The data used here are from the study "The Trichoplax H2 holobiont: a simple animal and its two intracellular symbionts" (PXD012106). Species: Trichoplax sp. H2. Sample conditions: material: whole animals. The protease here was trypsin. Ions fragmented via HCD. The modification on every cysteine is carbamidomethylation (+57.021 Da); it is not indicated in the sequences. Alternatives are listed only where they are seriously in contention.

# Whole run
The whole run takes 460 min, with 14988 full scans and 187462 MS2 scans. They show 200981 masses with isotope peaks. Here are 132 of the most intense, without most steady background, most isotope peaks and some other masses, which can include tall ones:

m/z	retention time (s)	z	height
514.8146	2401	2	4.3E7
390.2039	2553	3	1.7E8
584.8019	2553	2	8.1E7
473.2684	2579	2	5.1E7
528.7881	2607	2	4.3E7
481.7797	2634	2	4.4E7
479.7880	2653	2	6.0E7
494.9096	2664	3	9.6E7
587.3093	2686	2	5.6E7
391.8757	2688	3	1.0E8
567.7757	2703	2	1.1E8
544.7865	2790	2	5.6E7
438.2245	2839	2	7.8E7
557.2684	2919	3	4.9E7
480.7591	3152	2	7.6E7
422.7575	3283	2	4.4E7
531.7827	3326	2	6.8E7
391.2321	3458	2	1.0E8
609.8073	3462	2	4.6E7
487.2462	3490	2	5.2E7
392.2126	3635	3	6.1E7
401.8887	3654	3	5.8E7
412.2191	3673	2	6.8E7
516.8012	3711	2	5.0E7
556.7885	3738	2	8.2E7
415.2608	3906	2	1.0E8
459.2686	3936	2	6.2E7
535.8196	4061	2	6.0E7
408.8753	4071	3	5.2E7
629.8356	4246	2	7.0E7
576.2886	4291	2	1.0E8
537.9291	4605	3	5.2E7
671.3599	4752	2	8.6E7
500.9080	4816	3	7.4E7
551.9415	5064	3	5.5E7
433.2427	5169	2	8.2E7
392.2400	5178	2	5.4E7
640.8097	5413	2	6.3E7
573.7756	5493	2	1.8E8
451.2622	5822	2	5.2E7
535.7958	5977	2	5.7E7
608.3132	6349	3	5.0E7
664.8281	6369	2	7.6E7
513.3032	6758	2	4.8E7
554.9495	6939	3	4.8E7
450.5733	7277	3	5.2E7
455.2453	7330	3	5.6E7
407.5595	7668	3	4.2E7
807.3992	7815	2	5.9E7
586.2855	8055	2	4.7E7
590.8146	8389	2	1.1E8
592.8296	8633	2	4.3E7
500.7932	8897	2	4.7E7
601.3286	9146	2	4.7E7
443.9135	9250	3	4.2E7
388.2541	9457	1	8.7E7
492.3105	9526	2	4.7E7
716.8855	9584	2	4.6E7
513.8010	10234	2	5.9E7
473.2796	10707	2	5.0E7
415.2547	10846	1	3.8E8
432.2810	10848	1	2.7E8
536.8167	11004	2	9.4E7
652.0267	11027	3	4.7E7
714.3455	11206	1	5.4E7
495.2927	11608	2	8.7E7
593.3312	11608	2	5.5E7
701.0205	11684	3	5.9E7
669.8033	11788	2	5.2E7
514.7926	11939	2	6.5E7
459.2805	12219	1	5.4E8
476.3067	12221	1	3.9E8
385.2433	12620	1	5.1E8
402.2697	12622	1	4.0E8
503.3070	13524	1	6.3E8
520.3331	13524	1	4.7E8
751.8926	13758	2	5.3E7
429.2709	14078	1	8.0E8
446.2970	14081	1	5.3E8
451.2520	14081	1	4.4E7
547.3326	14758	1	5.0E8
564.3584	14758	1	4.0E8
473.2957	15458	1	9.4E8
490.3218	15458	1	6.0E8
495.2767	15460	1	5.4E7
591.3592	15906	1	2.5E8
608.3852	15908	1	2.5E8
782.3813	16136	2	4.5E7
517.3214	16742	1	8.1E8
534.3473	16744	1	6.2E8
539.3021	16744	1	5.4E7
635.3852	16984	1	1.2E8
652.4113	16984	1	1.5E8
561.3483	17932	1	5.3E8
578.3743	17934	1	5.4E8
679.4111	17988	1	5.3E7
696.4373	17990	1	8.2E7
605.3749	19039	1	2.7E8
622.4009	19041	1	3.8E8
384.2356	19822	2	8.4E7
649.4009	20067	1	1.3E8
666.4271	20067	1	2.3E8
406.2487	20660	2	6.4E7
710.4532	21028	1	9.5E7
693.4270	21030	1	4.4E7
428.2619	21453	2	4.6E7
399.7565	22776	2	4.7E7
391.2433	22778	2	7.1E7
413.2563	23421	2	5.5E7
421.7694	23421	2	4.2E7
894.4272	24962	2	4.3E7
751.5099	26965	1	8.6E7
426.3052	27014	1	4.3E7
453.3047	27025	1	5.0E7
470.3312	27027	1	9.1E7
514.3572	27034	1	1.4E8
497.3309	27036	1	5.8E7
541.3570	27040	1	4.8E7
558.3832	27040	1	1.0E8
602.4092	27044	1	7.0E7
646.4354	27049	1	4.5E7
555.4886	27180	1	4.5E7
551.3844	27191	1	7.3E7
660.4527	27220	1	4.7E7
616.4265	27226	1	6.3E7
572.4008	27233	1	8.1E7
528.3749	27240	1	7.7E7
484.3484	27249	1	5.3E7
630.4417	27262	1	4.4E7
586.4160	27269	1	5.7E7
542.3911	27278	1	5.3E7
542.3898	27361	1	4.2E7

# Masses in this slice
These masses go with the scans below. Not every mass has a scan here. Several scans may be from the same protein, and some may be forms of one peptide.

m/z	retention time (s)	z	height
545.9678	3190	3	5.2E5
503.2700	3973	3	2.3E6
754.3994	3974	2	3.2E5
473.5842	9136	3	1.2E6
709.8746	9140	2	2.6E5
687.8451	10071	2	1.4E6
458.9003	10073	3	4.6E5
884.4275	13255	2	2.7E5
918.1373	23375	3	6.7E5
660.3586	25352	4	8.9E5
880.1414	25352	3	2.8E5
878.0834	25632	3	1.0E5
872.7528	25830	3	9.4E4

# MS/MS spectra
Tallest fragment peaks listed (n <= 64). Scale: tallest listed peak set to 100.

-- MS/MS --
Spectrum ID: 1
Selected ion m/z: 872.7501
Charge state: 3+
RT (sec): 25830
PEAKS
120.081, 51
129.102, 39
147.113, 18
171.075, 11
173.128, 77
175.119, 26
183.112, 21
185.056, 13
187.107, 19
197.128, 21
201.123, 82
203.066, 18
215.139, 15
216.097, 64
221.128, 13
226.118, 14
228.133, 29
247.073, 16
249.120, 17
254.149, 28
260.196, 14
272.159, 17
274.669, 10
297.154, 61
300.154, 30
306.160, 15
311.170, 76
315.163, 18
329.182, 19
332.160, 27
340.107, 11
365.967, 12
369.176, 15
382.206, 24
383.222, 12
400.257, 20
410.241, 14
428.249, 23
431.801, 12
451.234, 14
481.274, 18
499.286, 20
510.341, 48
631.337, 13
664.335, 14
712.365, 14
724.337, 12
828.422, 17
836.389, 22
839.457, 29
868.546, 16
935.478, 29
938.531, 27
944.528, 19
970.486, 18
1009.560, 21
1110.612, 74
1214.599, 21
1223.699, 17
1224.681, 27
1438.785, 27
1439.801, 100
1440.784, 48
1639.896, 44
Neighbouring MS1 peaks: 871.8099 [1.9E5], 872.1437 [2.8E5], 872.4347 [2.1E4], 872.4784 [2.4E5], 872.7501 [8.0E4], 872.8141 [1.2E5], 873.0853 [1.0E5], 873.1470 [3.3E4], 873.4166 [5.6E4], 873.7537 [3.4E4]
First choice: DDMDSLANVLTNIAAHVLSNSEMR, probability 0.90
Protein: Presequence protease, mitochondrial (TRIADDRAFT_25744, B3RYN5, Trichoplax adhaerens)
Peak identities:
ion	m/z
y1	175.119
a2	203.066
y2	306.160
y12²⁺	664.335
y13-H2O²⁺	712.365
y15²⁺	828.422
y7	836.389
y8	935.478
y18²⁺	970.486
y11	1214.599
Another precursor seems to contribute: AGVSLADIFTTVSQITAVEAEHLLK, charge 3, m/z 871.81; its peaks: y1 147.113, b3 228.133, y2 260.196, b4 315.163, b5 428.249, b6 499.286, y4 510.341, y7 839.457, y8 938.531, y9 1009.560, y10 1110.612, y11 1223.699, y13 1438.785

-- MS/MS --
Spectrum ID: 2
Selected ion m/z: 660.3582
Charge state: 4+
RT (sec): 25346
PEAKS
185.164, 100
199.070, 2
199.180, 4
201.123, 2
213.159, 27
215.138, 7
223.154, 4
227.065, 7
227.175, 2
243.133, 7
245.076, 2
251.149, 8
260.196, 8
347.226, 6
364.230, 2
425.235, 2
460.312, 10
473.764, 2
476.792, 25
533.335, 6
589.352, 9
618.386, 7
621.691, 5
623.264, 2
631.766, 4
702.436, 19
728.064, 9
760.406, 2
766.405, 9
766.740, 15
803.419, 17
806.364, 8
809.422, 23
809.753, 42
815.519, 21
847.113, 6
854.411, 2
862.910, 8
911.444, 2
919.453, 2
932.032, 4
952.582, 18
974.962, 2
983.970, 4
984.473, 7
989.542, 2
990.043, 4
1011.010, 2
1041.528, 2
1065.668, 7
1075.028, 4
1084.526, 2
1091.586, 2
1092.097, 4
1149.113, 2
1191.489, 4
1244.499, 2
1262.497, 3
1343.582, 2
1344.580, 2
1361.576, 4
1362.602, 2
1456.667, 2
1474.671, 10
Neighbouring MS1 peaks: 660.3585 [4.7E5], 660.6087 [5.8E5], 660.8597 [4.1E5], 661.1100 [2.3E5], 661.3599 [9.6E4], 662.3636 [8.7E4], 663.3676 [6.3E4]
First choice: VIEDGFDQDRIDAVLHLIELSLK, probability 0.99
Protein: Presequence protease, mitochondrial (TRIADDRAFT_25744, B3RYN5, Trichoplax adhaerens)
Peak identities:
ion	m/z
a2	185.164
int LI-CO	199.180
int LS	201.123
b2	213.159
int IE-CO	215.138
int LH-CO	223.154
int ED-H2O	227.065
int LI	227.175
int IE	243.133
int ED	245.076
int LH	251.149
y2	260.196
y3	347.226
int LHL	364.230
y4	460.312
y8²⁺	476.792
y9²⁺	533.335
y5	589.352
y11²⁺	618.386
y16³⁺	621.691
y6	702.436
y19³⁺	728.064
y20³⁺	766.405
y20³⁺ M+1	766.740
y21³⁺	809.422
y21³⁺ M+1	809.753
y7	815.519
y22³⁺	847.113
y16²⁺	932.032
y8	952.582
y17²⁺	989.542
y17²⁺ M+1	990.043
y9	1065.668
y19²⁺	1091.586
y19²⁺ M+1	1092.097
y20²⁺	1149.113
b13-H2O	1456.667
b13	1474.671

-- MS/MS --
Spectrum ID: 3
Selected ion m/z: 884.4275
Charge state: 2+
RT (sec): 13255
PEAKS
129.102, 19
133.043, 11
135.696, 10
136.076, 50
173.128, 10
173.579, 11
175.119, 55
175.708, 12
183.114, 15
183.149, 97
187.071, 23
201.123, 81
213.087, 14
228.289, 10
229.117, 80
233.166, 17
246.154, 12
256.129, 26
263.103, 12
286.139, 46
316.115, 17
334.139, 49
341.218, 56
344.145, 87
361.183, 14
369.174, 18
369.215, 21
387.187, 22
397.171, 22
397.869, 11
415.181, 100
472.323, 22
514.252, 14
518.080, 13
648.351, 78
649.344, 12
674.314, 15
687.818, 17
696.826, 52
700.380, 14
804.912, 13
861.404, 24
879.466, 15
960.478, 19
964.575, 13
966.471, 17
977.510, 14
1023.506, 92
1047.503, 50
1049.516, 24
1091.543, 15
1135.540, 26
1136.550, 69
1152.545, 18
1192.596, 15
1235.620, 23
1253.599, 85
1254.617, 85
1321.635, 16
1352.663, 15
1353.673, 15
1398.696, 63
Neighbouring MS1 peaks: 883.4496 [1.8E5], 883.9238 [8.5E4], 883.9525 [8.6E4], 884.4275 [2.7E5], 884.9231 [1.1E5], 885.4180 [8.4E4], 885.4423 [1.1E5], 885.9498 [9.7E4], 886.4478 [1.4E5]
First choice: FDAIETNTEVPFQTR, probability 0.90
Protein: Presequence protease, mitochondrial (TRIADDRAFT_25744, B3RYN5, Trichoplax adhaerens)
Peak identities:
ion	m/z
y1	175.119
b2	263.103
b3	334.139
y5	648.351
y8-NH3	960.478
y8	977.510
y9	1091.543
y10	1192.596
y11	1321.635

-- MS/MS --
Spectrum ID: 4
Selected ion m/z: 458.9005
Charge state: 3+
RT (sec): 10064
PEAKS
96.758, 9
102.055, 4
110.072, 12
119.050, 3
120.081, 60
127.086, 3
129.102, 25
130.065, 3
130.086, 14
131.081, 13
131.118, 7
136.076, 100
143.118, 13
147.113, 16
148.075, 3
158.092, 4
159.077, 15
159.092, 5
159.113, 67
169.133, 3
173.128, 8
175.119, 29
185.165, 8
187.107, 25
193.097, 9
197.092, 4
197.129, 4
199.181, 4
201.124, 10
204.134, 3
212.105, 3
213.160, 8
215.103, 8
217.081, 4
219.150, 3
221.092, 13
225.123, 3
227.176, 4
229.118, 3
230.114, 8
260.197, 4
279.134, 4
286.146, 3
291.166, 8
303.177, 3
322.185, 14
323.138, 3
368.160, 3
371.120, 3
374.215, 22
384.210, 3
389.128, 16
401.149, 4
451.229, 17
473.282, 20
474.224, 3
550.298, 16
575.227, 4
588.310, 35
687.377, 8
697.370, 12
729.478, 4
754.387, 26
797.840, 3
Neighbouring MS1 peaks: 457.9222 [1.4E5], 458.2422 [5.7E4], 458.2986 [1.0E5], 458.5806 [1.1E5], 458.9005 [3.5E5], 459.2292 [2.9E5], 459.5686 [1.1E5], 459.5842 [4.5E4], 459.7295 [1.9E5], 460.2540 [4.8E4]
First choice: SVSADDIVDVAQR, probability 0.99
Protein: Presequence protease, mitochondrial (TRIADDRAFT_25744, B3RYN5, Trichoplax adhaerens)
Peak identities:
ion	m/z
y1-NH3	158.092
a2	159.113
y1	175.119
b2	187.107
y2	303.177
y3	374.215
int SADD	389.128
y4	473.282
b6	575.227
y5	588.310
y6	687.377
Another precursor seems to contribute: YGFVEFR, charge 2, m/z 459.23; its peaks: b2 221.092, y2 322.185, b3 368.160, y3 451.229, y4 550.298, y5 697.370, y6 754.387

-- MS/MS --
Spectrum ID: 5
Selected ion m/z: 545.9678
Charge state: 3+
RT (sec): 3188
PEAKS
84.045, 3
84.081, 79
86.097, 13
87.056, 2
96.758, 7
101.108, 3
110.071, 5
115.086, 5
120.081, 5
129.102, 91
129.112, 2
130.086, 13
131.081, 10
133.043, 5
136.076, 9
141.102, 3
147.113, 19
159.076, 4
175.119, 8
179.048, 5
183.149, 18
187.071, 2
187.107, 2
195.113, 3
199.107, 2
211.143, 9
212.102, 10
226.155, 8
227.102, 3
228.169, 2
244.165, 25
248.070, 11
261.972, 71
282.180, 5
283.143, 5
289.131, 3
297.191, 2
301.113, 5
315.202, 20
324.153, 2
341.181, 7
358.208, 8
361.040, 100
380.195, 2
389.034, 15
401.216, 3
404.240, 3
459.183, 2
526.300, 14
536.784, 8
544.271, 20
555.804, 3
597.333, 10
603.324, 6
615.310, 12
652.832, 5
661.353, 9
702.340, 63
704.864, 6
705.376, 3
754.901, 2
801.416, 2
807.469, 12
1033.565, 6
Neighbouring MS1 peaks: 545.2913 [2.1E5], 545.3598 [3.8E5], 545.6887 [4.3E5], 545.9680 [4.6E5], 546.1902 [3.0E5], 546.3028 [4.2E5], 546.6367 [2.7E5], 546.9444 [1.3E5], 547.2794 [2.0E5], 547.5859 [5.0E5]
First choice: KVSCKPEPLAPNPAK, probability 0.98
Protein: Presequence protease, mitochondrial (TRIADDRAFT_25744, B3RYN5, Trichoplax adhaerens)
Peak identities:
ion	m/z
imm. E-H2O	84.045
imm. K-NH3	84.081
imm. L/I	86.097
imm. N	87.056
a1	101.108
y1-H2O	129.102
y1-NH3	130.086
imm. C(cam)	133.043
y1	147.113
b2-NH3	211.143
b2	228.169
b3-H2O	297.191
b3	315.202
y8²⁺	404.240
y5	526.300
b10²⁺	555.804
y6	597.333
b5	603.324
b12-NH3²⁺	652.832
b12²⁺	661.353
y13²⁺	704.864
y8	807.469
y10	1033.565

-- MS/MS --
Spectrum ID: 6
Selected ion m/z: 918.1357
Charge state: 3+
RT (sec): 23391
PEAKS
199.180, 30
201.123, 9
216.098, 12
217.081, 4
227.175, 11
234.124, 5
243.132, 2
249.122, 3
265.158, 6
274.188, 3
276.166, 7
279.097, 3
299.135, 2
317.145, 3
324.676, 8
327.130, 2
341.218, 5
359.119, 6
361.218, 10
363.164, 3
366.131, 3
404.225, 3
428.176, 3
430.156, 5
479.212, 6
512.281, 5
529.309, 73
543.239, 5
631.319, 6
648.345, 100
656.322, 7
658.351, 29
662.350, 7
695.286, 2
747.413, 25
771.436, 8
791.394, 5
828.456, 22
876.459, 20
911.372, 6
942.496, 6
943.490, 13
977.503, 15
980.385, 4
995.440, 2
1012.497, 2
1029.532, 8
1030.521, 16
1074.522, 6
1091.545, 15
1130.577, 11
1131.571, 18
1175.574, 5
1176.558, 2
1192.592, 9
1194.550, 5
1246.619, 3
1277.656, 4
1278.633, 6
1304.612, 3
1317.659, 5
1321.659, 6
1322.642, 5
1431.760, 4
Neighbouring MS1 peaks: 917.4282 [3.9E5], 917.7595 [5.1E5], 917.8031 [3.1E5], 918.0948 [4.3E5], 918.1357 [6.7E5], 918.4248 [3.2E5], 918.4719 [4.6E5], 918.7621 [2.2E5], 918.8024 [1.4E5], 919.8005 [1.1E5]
First choice: IINDEALSKFDAIETNTEVPFQTR selected as M+1, probability 0.99
Protein: Presequence protease, mitochondrial (TRIADDRAFT_25744, B3RYN5, Trichoplax adhaerens)
Peak identities:
ion	m/z
a2	199.180
int LS	201.123
int TN	216.098
b2	227.175
int IE	243.132
y2	276.166
int TNT-H2O	299.135
int TNT	317.145
y5²⁺	324.676
b3	341.218
int NDE	359.119
y3	404.225
int NDEA	430.156
y5-NH3	631.319
y5	648.345
b6	656.322
y6	747.413
y7	876.459
y8	977.503
y9-NH3	1074.522
y9	1091.545
y10-NH3	1175.574
y10	1192.592
b11	1246.619
y11-NH3	1304.612
b12	1317.659

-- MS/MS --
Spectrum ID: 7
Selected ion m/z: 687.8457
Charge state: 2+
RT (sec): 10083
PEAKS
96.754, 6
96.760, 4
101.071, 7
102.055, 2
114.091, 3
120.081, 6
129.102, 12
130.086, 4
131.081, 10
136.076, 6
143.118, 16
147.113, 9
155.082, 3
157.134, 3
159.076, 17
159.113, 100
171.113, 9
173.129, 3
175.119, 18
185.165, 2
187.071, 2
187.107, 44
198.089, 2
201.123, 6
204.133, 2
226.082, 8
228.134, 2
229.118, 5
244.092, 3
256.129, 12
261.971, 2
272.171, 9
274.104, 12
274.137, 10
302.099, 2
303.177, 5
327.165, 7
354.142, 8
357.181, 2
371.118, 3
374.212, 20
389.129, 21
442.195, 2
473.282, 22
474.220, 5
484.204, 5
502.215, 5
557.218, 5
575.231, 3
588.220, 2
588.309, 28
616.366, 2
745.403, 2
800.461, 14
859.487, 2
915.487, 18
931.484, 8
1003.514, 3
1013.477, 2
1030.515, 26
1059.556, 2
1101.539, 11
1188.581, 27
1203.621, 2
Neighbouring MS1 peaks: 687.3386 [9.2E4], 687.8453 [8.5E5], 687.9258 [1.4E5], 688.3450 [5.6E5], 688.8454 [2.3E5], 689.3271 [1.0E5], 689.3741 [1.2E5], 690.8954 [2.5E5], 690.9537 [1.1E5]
Same neutral mass as scan 4, at another charge and at about the same time. Shared peaks include scan 4's b2, b6, y1, y2, y3, y4 and y5.
First choice: SVSADDIVDVAQR, probability 0.99
Protein: Presequence protease, mitochondrial (TRIADDRAFT_25744, B3RYN5, Trichoplax adhaerens)
Peak identities:
ion	m/z
imm. Q	101.071
int SA-CO	131.081
int VA-CO	143.118
int SA	159.076
a2	159.113
int VA	171.113
y1	175.119
int AD	187.071
b2	187.107
int DI-CO	201.123
int DI	229.118
b3-H2O	256.129
int SAD	274.104
b3	274.137
int ADD	302.099
y2	303.177
b4-H2O	327.165
y3	374.212
int SADD	389.129
b5-H2O	442.195
y4	473.282
b6-H2O	557.218
b6	575.231
y5	588.309
y7	800.461
y8	915.487
y9	1030.515
y11	1188.581

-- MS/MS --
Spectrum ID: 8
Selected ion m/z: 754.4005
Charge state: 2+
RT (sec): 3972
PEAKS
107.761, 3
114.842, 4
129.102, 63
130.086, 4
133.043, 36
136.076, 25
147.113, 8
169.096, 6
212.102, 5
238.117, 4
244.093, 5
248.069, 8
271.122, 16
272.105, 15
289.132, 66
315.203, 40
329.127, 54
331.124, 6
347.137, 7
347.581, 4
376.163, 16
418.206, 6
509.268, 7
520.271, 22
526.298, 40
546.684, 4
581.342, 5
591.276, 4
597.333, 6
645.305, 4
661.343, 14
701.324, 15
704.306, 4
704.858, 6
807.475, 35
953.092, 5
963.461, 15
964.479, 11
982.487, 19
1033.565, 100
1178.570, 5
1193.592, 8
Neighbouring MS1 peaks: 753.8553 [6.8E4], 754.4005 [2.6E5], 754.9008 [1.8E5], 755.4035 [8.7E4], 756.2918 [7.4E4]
Relative to scan 5, the neutral mass is about 128.10 Da lighter. Shared peaks include that scan's y1, y5, y6, y8, y10 and y13²⁺.
First choice: VSCKPEPLAPNPAK, probability 0.99
Protein: Presequence protease, mitochondrial (TRIADDRAFT_25744, B3RYN5, Trichoplax adhaerens)
Peak identities:
ion	m/z
y1-H2O	129.102
y1-NH3	130.086
imm. C(cam)	133.043
y1	147.113
b2-H2O	169.096
int PN	212.102
int SC	248.069
int CK	289.132
y3	315.203
b3-H2O	329.127
b3	347.137
int SCK	376.163
y5-NH3	509.268
y5	526.298
y11²⁺	581.342
y6	597.333
y12²⁺	661.343
b6	701.324
y13²⁺	704.858
y8	807.475
b9-H2O	964.479
b9	982.487
y10	1033.565
b11	1193.592

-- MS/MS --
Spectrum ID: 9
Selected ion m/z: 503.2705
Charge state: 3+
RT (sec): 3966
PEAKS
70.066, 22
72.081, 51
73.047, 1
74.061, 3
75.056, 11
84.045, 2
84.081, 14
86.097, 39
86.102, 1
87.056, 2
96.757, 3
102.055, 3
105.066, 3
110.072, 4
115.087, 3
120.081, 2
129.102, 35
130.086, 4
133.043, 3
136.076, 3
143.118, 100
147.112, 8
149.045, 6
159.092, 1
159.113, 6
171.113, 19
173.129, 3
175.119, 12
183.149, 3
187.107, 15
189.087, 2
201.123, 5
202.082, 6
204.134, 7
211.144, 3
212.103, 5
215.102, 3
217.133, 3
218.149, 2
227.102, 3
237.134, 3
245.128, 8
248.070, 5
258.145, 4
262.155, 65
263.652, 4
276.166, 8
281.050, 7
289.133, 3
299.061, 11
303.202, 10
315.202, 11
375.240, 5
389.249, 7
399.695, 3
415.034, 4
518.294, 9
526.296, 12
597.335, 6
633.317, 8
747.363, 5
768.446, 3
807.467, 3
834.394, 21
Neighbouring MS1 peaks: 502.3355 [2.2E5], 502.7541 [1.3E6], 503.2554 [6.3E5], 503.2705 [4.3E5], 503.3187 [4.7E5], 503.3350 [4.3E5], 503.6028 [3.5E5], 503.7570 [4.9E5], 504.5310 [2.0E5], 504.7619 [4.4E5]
The same neutral mass as scan 8, at another charge and at about the same time. The peaks in common include scan 8's y1, y3, y5, y6 and y8.
First choice: VSCKPEPLAPNPAK, probability 0.99
Protein: Presequence protease, mitochondrial (TRIADDRAFT_25744, B3RYN5, Trichoplax adhaerens)
Peak identities:
ion	m/z
imm. P	70.066
imm. V	72.081
y1²⁺	74.061
imm. E-H2O	84.045
imm. K-NH3	84.081
imm. L/I	86.097
imm. N	87.056
imm. E	102.055
y1-H2O	129.102
y1-NH3	130.086
imm. C(cam)	133.043
y1	147.112
a2	159.113
b2	187.107
y2-NH3	201.123
y2	218.149
y5²⁺	263.652
y3	315.202
b7²⁺	399.695
y5	526.296
y6	597.335
y8	807.467
Another precursor seems to contribute: GISNDELTR, charge 2, m/z 502.75; its peaks: b2 171.113, y1 175.119, b3 258.145, y2 276.166, y3 389.249, y4 518.294, y5 633.317, y6 747.363, y7 834.394

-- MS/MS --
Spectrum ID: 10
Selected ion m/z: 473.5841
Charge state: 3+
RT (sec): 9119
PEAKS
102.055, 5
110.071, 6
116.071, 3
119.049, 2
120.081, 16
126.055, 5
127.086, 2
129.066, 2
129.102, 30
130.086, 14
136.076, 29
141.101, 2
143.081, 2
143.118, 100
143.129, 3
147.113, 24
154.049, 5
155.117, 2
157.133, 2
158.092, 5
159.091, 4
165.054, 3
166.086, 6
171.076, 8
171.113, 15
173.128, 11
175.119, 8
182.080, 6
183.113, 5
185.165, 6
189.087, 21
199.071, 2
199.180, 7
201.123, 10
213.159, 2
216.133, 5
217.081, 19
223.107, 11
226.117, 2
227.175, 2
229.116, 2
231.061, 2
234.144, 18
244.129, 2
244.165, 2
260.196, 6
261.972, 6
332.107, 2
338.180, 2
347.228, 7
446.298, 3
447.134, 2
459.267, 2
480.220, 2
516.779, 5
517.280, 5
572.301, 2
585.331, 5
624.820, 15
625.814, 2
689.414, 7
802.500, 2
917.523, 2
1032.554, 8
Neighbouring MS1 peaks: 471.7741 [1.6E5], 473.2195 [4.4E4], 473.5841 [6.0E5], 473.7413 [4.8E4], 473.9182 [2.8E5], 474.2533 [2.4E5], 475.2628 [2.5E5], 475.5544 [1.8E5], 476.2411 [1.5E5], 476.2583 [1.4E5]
First choice: GISEDDIDKVISK, probability 0.99
Protein: Presequence protease, mitochondrial (TRIADDRAFT_25744, B3RYN5, Trichoplax adhaerens)
Peak identities:
ion	m/z
imm. E	102.055
y1-H2O	129.102
y1-NH3	130.086
a2	143.118
y1	147.113
b2	171.113
int IS-CO	173.128
int IS-H2O	183.113
int VI-CO	185.165
int SE-CO	189.087
int SE-H2O	199.071
int IS	201.123
int VI	213.159
y2-H2O	216.133
int SE	217.081
int DI	229.116
int DD	231.061
y2	234.144
int DK	244.129
int SED	332.107
y3	347.228
y4	446.298
int SEDD	447.134
y8²⁺	459.267
y9²⁺	516.779
y9²⁺ M+1	517.280
y10-H2O²⁺	572.301
y11²⁺	624.820
y6	689.414
y7	802.500
y8	917.523
y9	1032.554

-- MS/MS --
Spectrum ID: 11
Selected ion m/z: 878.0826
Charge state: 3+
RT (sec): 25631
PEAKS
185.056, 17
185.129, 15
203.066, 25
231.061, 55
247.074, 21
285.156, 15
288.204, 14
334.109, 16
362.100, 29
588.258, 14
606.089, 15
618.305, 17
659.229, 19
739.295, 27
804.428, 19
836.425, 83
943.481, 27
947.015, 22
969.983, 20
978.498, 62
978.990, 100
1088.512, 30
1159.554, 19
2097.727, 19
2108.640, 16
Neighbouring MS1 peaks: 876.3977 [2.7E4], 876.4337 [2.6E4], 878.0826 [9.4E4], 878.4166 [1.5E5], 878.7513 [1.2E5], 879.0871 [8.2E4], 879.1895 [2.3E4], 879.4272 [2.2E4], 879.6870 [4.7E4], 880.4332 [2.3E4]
First choice: DDMDSLANVLTNIAAHVLSNSEM[Oxidation]R, probability 0.90
Protein: Presequence protease, mitochondrial (TRIADDRAFT_25744, B3RYN5, Trichoplax adhaerens)
Peak identities:
ion	m/z
int LA	185.129
a2	203.066
b2	231.061
int DM	247.074
int ANV	285.156
a3	334.109
b3	362.100
b6-H2O	659.229
y6	739.295
y15-CH4SO²⁺	804.428
y15²⁺	836.425
y18-NH3²⁺	969.983
y18²⁺	978.498
y9	1088.512
y10	1159.554

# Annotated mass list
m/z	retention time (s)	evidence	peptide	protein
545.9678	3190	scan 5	KVSCKPEPLAPNPAK	Presequence protease, mitochondrial (B3RYN5)
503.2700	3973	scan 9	VSCKPEPLAPNPAK	Presequence protease, mitochondrial (B3RYN5)
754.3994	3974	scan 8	VSCKPEPLAPNPAK	Presequence protease, mitochondrial (B3RYN5)
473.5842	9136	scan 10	GISEDDIDKVISK	Presequence protease, mitochondrial (B3RYN5)
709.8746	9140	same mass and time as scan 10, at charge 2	GISEDDIDKVISK	Presequence protease, mitochondrial (B3RYN5)
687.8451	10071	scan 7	SVSADDIVDVAQR	Presequence protease, mitochondrial (B3RYN5)
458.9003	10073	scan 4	SVSADDIVDVAQR	Presequence protease, mitochondrial (B3RYN5)
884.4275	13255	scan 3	FDAIETNTEVPFQTR	Presequence protease, mitochondrial (B3RYN5)
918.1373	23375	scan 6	IINDEALSKFDAIETNTEVPFQTR selected as M+1	Presequence protease, mitochondrial (B3RYN5)
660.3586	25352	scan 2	VIEDGFDQDRIDAVLHLIELSLK	Presequence protease, mitochondrial (B3RYN5)
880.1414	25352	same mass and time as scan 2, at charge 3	VIEDGFDQDRIDAVLHLIELSLK	Presequence protease, mitochondrial (B3RYN5)
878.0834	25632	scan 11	DDMDSLANVLTNIAAHVLSNSEM[Oxidation]R	Presequence protease, mitochondrial (B3RYN5)
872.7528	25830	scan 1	DDMDSLANVLTNIAAHVLSNSEMR	Presequence protease, mitochondrial (B3RYN5)

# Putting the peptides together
- Scans 1, 2, 3, 4, 5, 6, 7, 8, 9, 10 and 11: 8 peptides of Presequence protease, mitochondrial (TRIADDRAFT_25744, B3RYN5, Trichoplax adhaerens). These scans cover residues 240-263, 271-285, 356-368, 376-398, 718-741 and 890-902 of its 935 residues.